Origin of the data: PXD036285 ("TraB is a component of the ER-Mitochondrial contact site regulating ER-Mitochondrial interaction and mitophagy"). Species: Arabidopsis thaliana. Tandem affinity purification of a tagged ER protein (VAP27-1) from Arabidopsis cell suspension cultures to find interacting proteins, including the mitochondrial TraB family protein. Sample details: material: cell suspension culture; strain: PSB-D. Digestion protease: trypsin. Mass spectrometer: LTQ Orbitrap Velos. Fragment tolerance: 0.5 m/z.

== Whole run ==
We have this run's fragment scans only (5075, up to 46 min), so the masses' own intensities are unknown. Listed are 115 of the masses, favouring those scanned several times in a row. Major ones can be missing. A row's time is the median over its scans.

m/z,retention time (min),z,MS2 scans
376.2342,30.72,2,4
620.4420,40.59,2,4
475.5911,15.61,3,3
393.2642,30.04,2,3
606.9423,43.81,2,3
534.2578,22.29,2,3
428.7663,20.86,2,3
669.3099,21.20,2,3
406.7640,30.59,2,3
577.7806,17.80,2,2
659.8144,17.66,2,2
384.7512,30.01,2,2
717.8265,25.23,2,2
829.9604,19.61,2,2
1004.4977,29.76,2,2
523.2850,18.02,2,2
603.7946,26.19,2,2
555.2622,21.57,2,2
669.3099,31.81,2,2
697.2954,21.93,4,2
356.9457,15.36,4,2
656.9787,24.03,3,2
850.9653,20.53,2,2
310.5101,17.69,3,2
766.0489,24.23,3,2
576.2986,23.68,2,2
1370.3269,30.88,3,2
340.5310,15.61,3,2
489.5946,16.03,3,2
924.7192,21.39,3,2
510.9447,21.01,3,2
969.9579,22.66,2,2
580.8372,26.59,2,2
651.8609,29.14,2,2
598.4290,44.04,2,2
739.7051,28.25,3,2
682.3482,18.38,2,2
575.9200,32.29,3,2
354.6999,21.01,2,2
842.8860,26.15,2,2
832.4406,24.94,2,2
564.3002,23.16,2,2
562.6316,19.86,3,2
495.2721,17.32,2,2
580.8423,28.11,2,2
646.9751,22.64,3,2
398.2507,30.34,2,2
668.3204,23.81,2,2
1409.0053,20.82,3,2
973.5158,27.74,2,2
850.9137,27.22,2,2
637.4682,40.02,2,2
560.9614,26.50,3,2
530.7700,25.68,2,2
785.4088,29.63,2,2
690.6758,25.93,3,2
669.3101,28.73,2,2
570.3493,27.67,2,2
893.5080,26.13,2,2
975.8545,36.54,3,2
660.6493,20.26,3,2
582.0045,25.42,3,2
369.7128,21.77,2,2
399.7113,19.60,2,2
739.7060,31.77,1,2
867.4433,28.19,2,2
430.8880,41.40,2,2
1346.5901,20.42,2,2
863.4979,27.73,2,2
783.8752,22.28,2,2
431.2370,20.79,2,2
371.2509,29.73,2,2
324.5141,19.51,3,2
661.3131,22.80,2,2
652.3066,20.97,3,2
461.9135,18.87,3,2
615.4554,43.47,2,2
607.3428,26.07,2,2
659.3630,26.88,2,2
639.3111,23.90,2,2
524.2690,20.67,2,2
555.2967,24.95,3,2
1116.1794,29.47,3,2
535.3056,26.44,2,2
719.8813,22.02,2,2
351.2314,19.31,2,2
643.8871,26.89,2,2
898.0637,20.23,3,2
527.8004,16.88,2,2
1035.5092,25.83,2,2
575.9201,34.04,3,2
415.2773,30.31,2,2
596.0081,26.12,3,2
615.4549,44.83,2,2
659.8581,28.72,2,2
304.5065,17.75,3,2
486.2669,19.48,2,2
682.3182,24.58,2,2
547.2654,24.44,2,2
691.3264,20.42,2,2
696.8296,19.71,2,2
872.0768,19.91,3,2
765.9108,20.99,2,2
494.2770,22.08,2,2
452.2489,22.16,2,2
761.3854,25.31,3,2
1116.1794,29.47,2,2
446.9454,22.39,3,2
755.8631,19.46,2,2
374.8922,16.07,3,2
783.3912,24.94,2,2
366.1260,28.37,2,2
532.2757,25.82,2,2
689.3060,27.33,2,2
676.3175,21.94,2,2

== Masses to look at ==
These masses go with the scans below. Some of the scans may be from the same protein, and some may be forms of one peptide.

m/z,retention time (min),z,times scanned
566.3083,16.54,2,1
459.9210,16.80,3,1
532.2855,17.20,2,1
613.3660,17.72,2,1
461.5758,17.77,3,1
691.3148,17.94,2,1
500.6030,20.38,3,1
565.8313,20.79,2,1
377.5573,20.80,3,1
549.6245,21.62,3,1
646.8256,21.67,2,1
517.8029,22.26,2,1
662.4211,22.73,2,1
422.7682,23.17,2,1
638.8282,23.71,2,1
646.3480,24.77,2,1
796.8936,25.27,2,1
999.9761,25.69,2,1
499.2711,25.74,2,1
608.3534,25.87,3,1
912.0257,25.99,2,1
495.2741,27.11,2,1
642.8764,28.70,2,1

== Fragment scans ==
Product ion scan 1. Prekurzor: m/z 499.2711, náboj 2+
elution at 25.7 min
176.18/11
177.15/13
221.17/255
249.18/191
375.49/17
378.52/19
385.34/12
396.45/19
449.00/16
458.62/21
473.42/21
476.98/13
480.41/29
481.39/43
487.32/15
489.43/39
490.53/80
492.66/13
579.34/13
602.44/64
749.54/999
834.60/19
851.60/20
Annotated peaks: 221.17 a2, 249.18 b2, 473.42 y4, 490.53 precursor-H2O++, 602.44 y5, 749.54 y6, 851.60 b7
ID: TFFENLVK
Match probability: 99%
Protein: Probable E3 ubiquitin-protein ligase ARI5 (ARI5, Q8L829)

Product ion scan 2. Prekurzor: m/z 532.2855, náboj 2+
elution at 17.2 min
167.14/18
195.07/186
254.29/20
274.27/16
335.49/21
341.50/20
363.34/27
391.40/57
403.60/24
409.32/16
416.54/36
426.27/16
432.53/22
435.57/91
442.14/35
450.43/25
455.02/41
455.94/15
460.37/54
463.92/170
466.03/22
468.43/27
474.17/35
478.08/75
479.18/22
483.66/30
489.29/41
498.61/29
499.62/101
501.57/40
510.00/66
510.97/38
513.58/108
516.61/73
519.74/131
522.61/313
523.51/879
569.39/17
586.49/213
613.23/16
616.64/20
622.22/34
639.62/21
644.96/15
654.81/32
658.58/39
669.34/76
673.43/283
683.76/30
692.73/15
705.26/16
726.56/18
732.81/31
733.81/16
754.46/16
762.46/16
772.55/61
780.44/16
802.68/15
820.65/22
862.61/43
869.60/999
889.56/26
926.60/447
Annotated peaks: 195.07 b2, 363.34 a4, 391.40 b4, 435.57 y8++, 460.37 b5-H2O, 463.92 y9++, 489.29 y4, 523.51 precursor-H2O++, 586.49 y5, 673.43 y6, 772.55 y7, 869.60 y8, 889.56 b9, 926.60 y9
ID: HGPVSPLNSR
Match probability: 99%
Protein: Serine/threonine-protein kinase RUNKEL (RUK, F4JY37)

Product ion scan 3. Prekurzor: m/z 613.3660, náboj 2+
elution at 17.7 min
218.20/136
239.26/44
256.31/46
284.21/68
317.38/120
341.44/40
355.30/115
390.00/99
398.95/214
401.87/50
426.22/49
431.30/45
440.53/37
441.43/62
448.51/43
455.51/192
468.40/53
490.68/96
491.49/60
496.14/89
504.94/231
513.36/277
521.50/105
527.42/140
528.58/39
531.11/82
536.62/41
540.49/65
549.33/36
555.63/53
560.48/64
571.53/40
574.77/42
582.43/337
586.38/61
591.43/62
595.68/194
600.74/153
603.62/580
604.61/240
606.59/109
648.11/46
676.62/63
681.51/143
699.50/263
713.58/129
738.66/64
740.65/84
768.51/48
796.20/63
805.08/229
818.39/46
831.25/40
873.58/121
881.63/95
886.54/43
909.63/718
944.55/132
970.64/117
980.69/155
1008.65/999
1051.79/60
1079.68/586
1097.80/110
Annotated peaks: 218.20 y2, 239.26 b2-NH3, 256.31 b2, 317.38 y3, 398.95 b7++, 455.51 b8++, 504.94 b9++, 513.36 b4, 527.42 y5, 528.58 y5 isotope, 681.51 b6-H2O, 699.50 b6, 713.58 y7, 768.51 a7, 881.63 a8, 909.63 b8, 970.64 y9, 980.69 a9, 1008.65 b9, 1051.79 a10, 1079.68 b10
ID: VRQEVSPIVAK
Match probability: 99%
Protein: Transportin-1 (TRN1, Q8H0U4)

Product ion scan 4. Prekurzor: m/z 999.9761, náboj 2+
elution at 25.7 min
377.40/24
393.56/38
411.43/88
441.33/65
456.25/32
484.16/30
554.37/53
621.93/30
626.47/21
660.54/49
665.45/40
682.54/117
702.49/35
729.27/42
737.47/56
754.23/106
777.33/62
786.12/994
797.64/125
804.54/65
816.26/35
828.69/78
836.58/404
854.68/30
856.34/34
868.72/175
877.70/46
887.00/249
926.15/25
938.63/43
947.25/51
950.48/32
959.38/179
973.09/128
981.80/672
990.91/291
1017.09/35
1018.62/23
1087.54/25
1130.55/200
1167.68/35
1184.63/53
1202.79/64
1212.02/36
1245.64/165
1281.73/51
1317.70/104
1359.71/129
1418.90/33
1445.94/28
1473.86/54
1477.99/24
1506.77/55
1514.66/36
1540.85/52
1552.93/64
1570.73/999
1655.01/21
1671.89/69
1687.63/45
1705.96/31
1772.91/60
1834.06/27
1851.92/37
Annotated peaks: 411.43 b4-H2O, 441.33 y3, 554.37 y4, 665.45 y5-NH3, 682.54 y5, 754.23 b7, 786.12 y13++, 797.64 y6, 836.58 y14++, 868.72 y7, 887.00 y15++, 990.91 precursor-H2O++, 1130.55 y9, 1184.63 b11-H2O, 1202.79 b11, 1245.64 y10, 1317.70 b12, 1359.71 y11, 1445.94 b13, 1473.86 y12, 1540.85 b14-H2O, 1552.93 y13-H2O, 1570.73 y13, 1671.89 y14, 1705.96 b15, 1772.91 y15
ID: LLTTPNNDFDADQLM[Oxidation]FK
Match probability: 99%
Protein: Biotin synthase, mitochondrial (BIO2, P54967)

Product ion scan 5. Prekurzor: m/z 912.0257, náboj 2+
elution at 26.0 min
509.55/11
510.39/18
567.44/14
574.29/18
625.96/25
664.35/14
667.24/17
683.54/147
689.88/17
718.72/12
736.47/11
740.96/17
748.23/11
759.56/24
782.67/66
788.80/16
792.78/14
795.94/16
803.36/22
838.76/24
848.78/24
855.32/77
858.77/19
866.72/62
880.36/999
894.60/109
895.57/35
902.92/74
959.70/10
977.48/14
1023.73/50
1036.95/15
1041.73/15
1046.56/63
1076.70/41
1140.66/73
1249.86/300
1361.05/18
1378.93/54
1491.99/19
Annotated peaks: 683.54 y6, 782.67 y7, 803.36 y14++, 838.76 y15++, 1140.66 b10, 1249.86 y11, 1378.93 y12
ID: M[Oxidation]ALIEPEKLVPALQVR
Match probability: 99%
Protein: Cullin-associated NEDD8-dissociated protein 1 (CAND1, Q8L5Y6)

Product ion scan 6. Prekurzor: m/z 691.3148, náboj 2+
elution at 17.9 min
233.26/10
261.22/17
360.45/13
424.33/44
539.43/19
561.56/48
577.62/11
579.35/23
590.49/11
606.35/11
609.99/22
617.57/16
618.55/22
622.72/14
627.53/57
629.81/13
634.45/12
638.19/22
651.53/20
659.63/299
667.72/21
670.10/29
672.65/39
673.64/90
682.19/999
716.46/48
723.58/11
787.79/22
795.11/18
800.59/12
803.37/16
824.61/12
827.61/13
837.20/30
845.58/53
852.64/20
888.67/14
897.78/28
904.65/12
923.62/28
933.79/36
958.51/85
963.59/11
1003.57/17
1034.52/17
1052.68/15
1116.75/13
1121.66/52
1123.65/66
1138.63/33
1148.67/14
Annotated peaks: 424.33 b3, 579.35 y5, 682.19 precursor-H2O++, 716.46 y6, 845.58 y7, 958.51 y8, 1034.52 b8, 1121.66 y9
ID: M[Oxidation]LYIEHC[Carbamidomethyl]ANSK
Match probability: 99%
Protein: T-complex protein 1 subunit epsilon (CCT5, O04450)

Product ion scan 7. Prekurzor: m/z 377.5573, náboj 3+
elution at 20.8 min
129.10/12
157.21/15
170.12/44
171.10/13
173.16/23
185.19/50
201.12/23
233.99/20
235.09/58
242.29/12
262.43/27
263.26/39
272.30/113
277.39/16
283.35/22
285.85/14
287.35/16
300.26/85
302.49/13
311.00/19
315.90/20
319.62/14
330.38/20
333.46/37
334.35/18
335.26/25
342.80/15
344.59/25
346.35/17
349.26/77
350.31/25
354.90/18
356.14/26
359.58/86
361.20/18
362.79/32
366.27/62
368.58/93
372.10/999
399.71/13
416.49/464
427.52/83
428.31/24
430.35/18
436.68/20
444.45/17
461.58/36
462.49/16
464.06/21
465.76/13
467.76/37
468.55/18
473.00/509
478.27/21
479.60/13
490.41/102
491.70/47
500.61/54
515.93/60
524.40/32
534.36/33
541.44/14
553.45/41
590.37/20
Annotated peaks: 300.26 b2, 335.26 b5++, 359.58 y6++, 416.49 y7++, 473.00 y8++
ID: WLLKQEVSK
Match probability: 99%
Protein: Cullin-associated NEDD8-dissociated protein 1 (CAND1, Q8L5Y6)

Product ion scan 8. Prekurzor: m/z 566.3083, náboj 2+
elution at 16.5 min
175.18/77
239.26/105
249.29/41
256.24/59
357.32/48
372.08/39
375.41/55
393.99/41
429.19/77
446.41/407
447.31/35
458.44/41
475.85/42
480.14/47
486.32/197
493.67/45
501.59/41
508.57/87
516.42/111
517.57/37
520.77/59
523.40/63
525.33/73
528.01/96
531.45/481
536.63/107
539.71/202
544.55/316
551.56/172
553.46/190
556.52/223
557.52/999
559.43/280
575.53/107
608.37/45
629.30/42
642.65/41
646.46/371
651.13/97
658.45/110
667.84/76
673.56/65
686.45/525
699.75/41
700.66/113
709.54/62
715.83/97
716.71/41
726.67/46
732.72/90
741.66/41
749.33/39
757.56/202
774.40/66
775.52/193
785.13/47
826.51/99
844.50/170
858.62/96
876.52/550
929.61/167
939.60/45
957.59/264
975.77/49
Annotated peaks: 175.18 y1, 239.26 b2-NH3, 256.24 b2, 375.41 y3, 446.41 y4, 447.31 y4 isotope, 458.44 a4, 486.32 b4, 557.52 precursor-H2O++, 575.53 y5, 646.46 y6, 658.45 a6, 686.45 b6, 757.56 b7, 775.52 y7, 826.51 b8-H2O, 844.50 b8, 858.62 y8-H2O, 876.52 y8, 929.61 a9, 939.60 b9-H2O, 957.59 b9
ID: VRTEAEASLR
Match probability: 99%
Protein: Importin N-terminal domain-containing protein (AN1_LOCUS12188, A0A654F5A9)

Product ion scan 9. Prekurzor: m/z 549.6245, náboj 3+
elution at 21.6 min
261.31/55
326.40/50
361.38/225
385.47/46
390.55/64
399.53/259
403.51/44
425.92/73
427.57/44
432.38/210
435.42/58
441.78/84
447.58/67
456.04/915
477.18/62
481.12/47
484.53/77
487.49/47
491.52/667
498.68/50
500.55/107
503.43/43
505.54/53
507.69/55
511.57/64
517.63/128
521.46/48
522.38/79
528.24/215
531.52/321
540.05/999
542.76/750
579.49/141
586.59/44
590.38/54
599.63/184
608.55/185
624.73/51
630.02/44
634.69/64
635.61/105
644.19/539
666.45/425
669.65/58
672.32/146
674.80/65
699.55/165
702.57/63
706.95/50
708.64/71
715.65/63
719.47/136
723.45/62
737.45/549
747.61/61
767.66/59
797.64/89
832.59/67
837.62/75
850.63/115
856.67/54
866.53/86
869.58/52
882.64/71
Annotated peaks: 361.38 y3, 399.53 b7++, 425.92 y8++, 432.38 y4, 456.04 b8++, 491.52 b9++, 579.49 y5, 599.63 b11-H2O++, 608.55 b11++, 644.19 b12++, 666.45 y6, 669.65 b6, 672.32 b13++, 719.47 y7-H2O, 797.64 b7, 850.63 y8
ID: TRPVSQQLASFAGER
Match probability: 99%
Protein: DM2 domain-containing protein (At1g31760, A0A178W7A8)

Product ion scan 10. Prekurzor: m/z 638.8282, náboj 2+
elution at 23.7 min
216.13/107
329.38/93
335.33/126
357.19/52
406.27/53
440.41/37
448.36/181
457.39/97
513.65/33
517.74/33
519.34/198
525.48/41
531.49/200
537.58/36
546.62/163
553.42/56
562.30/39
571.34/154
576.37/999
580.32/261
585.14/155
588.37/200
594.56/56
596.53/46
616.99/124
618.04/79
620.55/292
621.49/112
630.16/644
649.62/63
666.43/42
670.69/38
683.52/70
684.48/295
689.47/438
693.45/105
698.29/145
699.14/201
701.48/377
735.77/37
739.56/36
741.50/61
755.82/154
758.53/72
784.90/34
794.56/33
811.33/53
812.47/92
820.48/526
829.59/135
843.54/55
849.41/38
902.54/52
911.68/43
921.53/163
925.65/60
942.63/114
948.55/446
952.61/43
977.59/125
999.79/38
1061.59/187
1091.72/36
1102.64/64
Annotated peaks: 216.13 b2, 329.38 b3, 335.33 y2, 440.41 b4-NH3, 448.36 y3, 457.39 b4, 519.34 y4, 531.49 y9++, 571.34 b5-NH3, 576.37 y5, 588.37 b5, 630.16 precursor-H2O++, 683.52 b6-H2O, 684.48 b6-NH3, 689.47 y6, 701.48 b6, 741.50 b7-NH3, 758.53 b7, 812.47 b8-NH3, 820.48 y7, 829.59 b8, 925.65 b9-NH3, 942.63 b9, 948.55 y8, 1061.59 y9, 1102.64 b10
ID: TNIQMIGALC[Carbamidomethyl]R
Match probability: 99%
Protein: Cullin-associated NEDD8-dissociated protein 1 (CAND1, Q8L5Y6)

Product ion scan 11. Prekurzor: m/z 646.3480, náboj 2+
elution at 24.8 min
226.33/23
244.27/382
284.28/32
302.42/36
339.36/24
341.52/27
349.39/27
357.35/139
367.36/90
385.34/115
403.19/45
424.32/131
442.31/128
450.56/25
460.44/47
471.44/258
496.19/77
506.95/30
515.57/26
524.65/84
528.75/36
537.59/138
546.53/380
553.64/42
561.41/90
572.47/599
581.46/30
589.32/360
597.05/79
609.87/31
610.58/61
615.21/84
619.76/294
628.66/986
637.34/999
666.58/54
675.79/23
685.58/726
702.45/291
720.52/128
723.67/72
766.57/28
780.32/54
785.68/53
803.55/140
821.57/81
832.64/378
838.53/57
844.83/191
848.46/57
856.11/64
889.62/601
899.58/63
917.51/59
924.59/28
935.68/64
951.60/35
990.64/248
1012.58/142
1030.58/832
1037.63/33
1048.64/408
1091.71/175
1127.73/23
Annotated peaks: 226.33 y2-H2O, 244.27 y2, 284.28 b3-H2O, 339.36 y3-H2O, 357.35 y3, 385.34 b4-H2O, 403.19 b4, 442.31 b5-H2O, 460.44 b5, 471.44 y4, 537.59 y10-H2O++, 546.53 y10++, 572.47 y5, 589.32 b6-H2O, 637.34 precursor-H2O++, 685.58 y6, 702.45 b7-H2O, 720.52 b7, 803.55 b8-H2O, 821.57 b8, 832.64 y7, 889.62 y8, 917.51 b9-H2O, 935.68 b9, 990.64 y9, 1030.58 b10-H2O, 1048.64 b10, 1091.71 y10, 1127.73 b11-H2O
ID: EATTGFLTNLPK
Match probability: 99%
Protein: Serine/threonine-protein kinase RUNKEL (RUK, F4JY37)

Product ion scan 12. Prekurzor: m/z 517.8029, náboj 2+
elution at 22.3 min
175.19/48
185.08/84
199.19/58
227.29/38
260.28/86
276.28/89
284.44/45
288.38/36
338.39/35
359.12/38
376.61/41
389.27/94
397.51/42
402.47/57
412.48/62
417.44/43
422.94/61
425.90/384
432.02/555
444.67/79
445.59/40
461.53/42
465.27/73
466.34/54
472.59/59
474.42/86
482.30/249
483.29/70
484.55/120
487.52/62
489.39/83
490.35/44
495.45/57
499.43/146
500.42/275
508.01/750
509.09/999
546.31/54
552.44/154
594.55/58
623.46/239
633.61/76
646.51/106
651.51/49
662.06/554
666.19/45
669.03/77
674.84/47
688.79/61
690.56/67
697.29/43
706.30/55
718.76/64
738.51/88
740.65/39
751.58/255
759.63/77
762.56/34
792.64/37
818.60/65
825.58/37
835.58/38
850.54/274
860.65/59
Annotated peaks: 175.19 y1, 276.28 y2, 284.44 b3, 389.27 y3, 412.48 b4, 425.90 y7++, 482.30 y8++, 509.09 precursor-H2O++, 552.44 y4, 623.46 y5, 646.51 b6, 751.58 y6, 759.63 b7, 850.54 y7, 860.65 b8
ID: AIVQAYLTR
Match probability: 99%
Protein: Phosphatidate phosphatase PAH1 (PAH1, Q9SF47)

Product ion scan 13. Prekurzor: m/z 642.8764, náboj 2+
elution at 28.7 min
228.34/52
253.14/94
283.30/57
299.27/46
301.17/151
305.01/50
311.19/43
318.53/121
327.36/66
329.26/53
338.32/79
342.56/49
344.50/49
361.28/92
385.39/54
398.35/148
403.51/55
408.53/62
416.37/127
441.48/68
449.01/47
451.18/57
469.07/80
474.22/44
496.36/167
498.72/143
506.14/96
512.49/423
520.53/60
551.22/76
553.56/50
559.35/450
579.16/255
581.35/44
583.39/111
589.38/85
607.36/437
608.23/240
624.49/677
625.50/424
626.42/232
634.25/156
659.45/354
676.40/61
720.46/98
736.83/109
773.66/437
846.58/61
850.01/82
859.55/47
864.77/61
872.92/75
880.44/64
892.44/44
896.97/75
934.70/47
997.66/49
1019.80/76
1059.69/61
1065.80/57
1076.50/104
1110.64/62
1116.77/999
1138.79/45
Annotated peaks: 385.39 a4, 512.49 b5, 607.36 y10++, 634.25 precursor-H2O++, 659.45 b6, 773.66 y6, 997.66 b9, 1019.80 y8, 1110.64 b10, 1116.77 y9
ID: APPFVFPQILR
Match probability: 99%
Protein: Condensin-1 complex subunit CAP-D2 (CAP-D2, A0A1I9LM04)

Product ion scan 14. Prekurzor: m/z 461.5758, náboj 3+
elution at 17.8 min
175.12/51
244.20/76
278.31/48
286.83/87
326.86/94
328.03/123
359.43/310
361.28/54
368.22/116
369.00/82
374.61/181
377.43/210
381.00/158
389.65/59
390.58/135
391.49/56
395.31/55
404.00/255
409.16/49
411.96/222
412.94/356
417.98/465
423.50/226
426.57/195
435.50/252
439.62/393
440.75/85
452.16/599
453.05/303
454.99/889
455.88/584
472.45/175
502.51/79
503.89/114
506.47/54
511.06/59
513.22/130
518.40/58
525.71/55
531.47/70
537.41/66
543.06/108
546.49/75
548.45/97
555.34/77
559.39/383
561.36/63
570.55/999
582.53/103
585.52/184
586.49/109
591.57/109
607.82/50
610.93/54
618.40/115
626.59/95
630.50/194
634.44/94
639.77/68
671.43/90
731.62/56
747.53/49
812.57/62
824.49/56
Annotated peaks: 175.12 y1, 244.20 b2, 326.86 b5++, 359.43 y3, 368.22 b6-H2O++, 377.43 b6++, 381.00 y10+++ or b3, 404.00 b7-H2O++ or b11+++, 412.94 b7++, 472.45 y4, 503.89 b9-H2O++, 513.22 b9++, 537.41 b4, 548.45 b10++, 559.39 y5, 570.55 y10++, 630.50 y6, 634.44 y11++ or b5-H2O, 731.62 y7, 824.49 b7
ID: DQHRDTASIALR
Match probability: 99%
Protein: Cullin-associated NEDD8-dissociated protein 1 (CAND1, Q8L5Y6)

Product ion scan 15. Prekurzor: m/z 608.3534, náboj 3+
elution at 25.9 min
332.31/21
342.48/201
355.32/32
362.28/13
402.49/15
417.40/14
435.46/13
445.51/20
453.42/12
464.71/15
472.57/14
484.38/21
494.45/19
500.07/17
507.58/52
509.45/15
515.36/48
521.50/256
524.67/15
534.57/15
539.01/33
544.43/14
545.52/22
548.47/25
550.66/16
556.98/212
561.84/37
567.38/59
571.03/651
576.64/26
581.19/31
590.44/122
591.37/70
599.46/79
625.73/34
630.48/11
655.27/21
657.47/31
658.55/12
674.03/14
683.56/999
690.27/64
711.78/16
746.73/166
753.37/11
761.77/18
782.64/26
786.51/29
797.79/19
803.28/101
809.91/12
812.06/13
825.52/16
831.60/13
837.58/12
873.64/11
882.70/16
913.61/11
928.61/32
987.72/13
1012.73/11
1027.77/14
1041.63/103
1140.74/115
The same neutral mass as scan 5, at another charge and at about the same time. Shared peaks include that scan's b10, y6, y7 and y14++.
Annotated peaks: 332.31 b3, 342.48 y6++, 515.36 y4, 521.50 b9++, 571.03 b10++, 625.73 y11++, 683.56 y6, 690.27 y12++, 746.73 y13++, 782.64 y7, 803.28 y14++, 928.61 b8, 1041.63 b9, 1140.74 b10
ID: M[Oxidation]ALIEPEKLVPALQVR
Match probability: 99%
Protein: Cullin-associated NEDD8-dissociated protein 1 (CAND1, Q8L5Y6)

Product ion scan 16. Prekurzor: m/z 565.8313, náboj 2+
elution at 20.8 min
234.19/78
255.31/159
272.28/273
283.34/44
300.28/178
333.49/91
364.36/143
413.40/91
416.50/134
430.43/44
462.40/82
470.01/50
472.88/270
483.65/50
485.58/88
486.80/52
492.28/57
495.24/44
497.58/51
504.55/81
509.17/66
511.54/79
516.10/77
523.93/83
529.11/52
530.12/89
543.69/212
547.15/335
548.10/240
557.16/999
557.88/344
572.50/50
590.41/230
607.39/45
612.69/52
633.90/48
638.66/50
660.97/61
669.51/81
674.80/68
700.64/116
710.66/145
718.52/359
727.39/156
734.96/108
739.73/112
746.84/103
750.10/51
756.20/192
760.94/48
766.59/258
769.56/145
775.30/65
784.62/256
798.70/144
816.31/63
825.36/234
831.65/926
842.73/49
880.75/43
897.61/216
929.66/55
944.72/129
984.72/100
Same neutral mass as scan 7, in a different charge state and at about the same time. The peaks in common include that scan's b2, y7++ and y8++.
Annotated peaks: 234.19 y2, 272.28 a2, 300.28 b2, 413.40 b3, 416.50 y7++, 462.40 y4, 472.88 y8++, 557.16 precursor-H2O++, 572.50 y5-H2O, 590.41 y5, 669.51 b5, 718.52 y6, 798.70 b6, 831.65 y7, 897.61 b7, 944.72 y8, 984.72 b8
ID: WLLKQEVSK
Match probability: 99%
Protein: Cullin-associated NEDD8-dissociated protein 1 (CAND1, Q8L5Y6)

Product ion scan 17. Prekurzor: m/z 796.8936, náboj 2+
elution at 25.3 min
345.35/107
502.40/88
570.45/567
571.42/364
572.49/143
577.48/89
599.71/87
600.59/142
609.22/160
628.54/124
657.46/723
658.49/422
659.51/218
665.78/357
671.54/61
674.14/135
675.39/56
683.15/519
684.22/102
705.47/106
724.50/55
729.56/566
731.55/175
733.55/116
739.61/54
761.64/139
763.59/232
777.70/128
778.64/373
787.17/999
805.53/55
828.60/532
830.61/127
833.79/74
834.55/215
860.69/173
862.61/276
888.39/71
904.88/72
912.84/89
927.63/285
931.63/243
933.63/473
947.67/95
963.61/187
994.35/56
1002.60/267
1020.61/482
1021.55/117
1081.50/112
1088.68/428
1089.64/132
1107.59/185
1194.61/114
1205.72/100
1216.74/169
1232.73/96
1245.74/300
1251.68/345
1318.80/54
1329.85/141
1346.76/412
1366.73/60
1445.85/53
Annotated peaks: 577.48 y5, 628.54 b6-H2O, 683.15 y12++, 705.47 y6, 739.61 y13++, 834.55 y7, 888.39 b8, 947.67 y8, 1107.59 y9, 1194.61 y10, 1232.73 b11, 1251.68 y11
ID: DLLGSC[Carbamidomethyl]LEQSELTK
Match probability: 90%
Protein: Phosphatidate phosphatase PAH1 (PAH1, Q9SF47)

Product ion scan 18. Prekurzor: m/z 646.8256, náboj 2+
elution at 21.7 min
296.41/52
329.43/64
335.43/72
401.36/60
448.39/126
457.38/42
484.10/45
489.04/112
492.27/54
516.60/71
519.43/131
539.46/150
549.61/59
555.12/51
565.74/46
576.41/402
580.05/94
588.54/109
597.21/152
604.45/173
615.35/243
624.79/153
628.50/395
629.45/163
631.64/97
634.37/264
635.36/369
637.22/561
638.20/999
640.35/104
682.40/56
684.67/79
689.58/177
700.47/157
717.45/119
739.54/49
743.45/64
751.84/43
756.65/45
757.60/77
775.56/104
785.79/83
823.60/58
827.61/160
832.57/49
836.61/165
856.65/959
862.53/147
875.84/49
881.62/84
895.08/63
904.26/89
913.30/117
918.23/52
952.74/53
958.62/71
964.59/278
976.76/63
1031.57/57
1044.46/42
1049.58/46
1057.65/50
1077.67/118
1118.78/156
Relative to scan 10, the neutral mass is about 15.99 Da heavier. The peaks in common include that scan's b3, b4, y2, y3, y4, y5 and y6. Moved by the same mass: scan 10's b5 to 604.45, b6 to 717.45, b9 to 958.62, b10 to 1118.78, y7 to 836.61.
Annotated peaks: 329.43 b3, 335.43 y2, 448.39 y3, 457.38 b4, 519.43 y4, 539.46 y9++, 576.41 y5, 604.45 b5, 638.20 precursor-H2O++, 689.58 y6, 700.47 b6-NH3, 717.45 b6, 756.65 b7-H2O, 757.60 b7-NH3, 827.61 b8-H2O, 836.61 y7, 958.62 b9, 964.59 y8, 1077.67 y9, 1118.78 b10
ID: TNIQM[Oxidation]IGALC[Carbamidomethyl]R
Match probability: 99%
Protein: Cullin-associated NEDD8-dissociated protein 1 (CAND1, Q8L5Y6)

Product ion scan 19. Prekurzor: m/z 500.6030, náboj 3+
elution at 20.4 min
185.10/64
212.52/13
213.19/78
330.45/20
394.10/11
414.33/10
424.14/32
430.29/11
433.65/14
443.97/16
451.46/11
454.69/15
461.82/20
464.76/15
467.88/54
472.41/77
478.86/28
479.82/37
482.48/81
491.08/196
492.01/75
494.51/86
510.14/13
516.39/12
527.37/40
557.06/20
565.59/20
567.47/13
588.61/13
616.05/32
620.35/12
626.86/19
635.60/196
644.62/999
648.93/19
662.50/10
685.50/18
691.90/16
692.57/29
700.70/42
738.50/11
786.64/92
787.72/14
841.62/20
Annotated peaks: 185.10 a2, 213.19 b2, 330.45 y5++, 467.88 y12+++, 482.48 b5-NH3, 494.51 precursor-H2O+++, 616.05 y10++, 635.60 y11-H2O++, 644.62 y11++, 700.70 y12++
ID: VLGTQQVDAHIYR
Match probability: 99%
Protein: Phosphatidate phosphatase PAH1 (PAH1, Q9SF47)

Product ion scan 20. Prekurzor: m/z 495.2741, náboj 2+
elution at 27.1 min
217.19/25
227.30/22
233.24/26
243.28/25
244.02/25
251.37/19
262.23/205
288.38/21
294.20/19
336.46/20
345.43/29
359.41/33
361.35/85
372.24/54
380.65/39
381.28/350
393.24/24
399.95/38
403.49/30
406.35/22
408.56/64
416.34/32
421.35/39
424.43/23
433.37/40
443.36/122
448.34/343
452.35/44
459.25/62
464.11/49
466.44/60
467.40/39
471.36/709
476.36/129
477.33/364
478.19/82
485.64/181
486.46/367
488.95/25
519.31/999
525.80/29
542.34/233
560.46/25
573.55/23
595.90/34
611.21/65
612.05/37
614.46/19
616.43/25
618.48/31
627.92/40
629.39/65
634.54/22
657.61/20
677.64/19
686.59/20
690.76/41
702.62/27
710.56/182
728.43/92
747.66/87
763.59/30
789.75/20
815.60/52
Annotated peaks: 262.23 y2, 361.35 y3, 372.24 b3, 443.36 a4, 448.34 y4, 471.36 b4, 486.46 precursor-H2O++, 519.31 y5, 542.34 b5, 618.48 y6, 629.39 b6, 710.56 b7-H2O, 728.43 b7, 815.60 b8
ID: [Gln->pyro-Glu]-QFLVASVSR
Match probability: 99%
Protein: Exportin-2 (CAS, Q9ZPY7)

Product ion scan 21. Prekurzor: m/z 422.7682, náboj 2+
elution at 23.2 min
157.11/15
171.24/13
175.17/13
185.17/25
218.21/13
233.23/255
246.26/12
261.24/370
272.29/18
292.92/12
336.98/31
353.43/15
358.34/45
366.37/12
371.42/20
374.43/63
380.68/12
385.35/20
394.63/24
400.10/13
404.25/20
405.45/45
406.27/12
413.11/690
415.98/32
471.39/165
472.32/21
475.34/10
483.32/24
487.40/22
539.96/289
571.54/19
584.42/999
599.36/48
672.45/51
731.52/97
Annotated peaks: 233.23 a2, 261.24 b2, 358.34 y3, 374.43 b3, 471.39 y4, 472.32 y4 isotope, 487.40 b4, 584.42 y5, 731.52 y6
ID: IFIINPK
Match probability: 95%
Protein: Phosphatidate phosphatase PAH1 (PAH1, Q9SF47) (or a close relative)

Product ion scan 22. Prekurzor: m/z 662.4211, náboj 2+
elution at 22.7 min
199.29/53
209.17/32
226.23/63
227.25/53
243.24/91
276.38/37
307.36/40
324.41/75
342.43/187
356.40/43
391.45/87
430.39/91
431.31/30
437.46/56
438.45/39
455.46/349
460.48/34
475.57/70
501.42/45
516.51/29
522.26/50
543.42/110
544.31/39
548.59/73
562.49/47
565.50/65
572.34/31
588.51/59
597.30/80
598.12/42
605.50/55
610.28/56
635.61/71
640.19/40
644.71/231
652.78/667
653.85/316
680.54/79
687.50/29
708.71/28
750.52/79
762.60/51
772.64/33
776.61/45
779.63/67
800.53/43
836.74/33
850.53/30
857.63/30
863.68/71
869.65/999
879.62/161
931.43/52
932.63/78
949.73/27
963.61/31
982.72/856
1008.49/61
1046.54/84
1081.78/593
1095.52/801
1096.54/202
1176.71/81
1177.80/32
Annotated peaks: 226.23 b2-NH3, 243.24 b2, 324.41 b3-H2O, 342.43 b3 or y3-NH3, 437.46 b4-H2O, 455.46 b4, 460.48 y4, 605.50 y11++, 644.71 y6, 680.54 b6, 772.64 y7, 869.65 y8, 982.72 y9, 1081.78 y10, 1177.80 b11
ID: NKVLPQALTLVK
Match probability: 99%
Protein: Cullin-associated NEDD8-dissociated protein 1 (CAND1, Q8L5Y6)

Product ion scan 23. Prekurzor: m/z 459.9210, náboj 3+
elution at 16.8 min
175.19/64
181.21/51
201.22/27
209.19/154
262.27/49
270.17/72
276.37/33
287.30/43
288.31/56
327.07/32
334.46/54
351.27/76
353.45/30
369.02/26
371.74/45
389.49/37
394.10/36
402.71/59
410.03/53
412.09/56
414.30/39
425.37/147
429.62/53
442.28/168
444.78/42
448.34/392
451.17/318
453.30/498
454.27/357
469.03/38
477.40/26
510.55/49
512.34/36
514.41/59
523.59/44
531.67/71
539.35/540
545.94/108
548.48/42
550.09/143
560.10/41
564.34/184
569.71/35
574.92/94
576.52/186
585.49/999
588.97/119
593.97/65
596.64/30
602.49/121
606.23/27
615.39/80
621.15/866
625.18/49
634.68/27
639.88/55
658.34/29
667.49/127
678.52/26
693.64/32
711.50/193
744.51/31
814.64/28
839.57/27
Annotated peaks: 175.19 y1, 181.21 a2, 209.19 b2, 288.31 y2, 351.27 b4, 425.37 y3, 477.40 b9++, 514.41 y8++, 539.35 y4, 545.94 b10++, 550.09 y9++, 564.34 b6, 585.49 y10++, 602.49 b11++, 621.15 y11++, 667.49 y5, 711.50 b7, 814.64 y6, 839.57 b8
ID: HAAAVNFKNHLR
Match probability: 99%
Protein: Exportin-2 (CAS, Q9ZPY7)

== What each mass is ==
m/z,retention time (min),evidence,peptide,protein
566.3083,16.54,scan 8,VRTEAEASLR,Importin N-terminal domain-containing protein (A0A654F5A9)
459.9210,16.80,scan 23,HAAAVNFKNHLR,CAS
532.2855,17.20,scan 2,HGPVSPLNSR,RUK
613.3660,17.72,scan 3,VRQEVSPIVAK,TRN1
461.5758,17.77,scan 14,DQHRDTASIALR,CAND1
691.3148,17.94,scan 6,M[Oxidation]LYIEHC[Carbamidomethyl]ANSK,CCT5
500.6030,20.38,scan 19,VLGTQQVDAHIYR,PAH1
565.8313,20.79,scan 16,WLLKQEVSK,CAND1
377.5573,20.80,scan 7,WLLKQEVSK,CAND1
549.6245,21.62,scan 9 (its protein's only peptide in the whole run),TRPVSQQLASFAGER,DM2 domain-containing protein (A0A178W7A8) (rests on one peptide)
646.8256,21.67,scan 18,TNIQM[Oxidation]IGALC[Carbamidomethyl]R,CAND1
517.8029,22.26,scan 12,AIVQAYLTR,PAH1
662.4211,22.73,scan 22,NKVLPQALTLVK,CAND1
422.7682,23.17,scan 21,IFIINPK,PAH1 (or a close relative)
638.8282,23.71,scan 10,TNIQMIGALC[Carbamidomethyl]R,CAND1
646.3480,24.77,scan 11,EATTGFLTNLPK,RUK
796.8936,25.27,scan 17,DLLGSC[Carbamidomethyl]LEQSELTK,PAH1
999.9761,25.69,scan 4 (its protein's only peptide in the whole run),LLTTPNNDFDADQLM[Oxidation]FK,BIO2 (rests on one peptide)
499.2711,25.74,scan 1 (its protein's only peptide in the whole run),TFFENLVK,ARI5 (rests on one peptide)
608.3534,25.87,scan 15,M[Oxidation]ALIEPEKLVPALQVR,CAND1
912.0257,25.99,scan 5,M[Oxidation]ALIEPEKLVPALQVR,CAND1
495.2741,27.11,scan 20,[Gln->pyro-Glu]-QFLVASVSR,CAS
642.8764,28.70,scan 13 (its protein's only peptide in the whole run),APPFVFPQILR,CAP-D2 (rests on one peptide)

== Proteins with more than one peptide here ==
- Scans 2 and 11: 2 peptides of Serine/threonine-protein kinase RUNKEL (RUK, F4JY37). These scans cover residues 933-942 and 1272-1283 of its 1366 residues.
- Scans 5, 7, 10, 14, 15, 16, 18 and 22: 5 peptides of Cullin-associated NEDD8-dissociated protein 1 (CAND1, Q8L5Y6). These scans cover residues 100-111, 230-240, 419-427, 728-739 and 958-973 of its 1219 residues.
- Scans 12, 17, 19 and 21: 4 peptides of Phosphatidate phosphatase PAH1 (PAH1, Q9SF47). These scans cover residues 295-308, 684-696, 755-763 and 847-853 of its 904 residues. 1 of the peptides could also come from a close relative.
- Scans 20 and 23: 2 peptides of Exportin-2 (CAS, Q9ZPY7). These scans cover residues 61-72 and 927-935 of its 972 residues.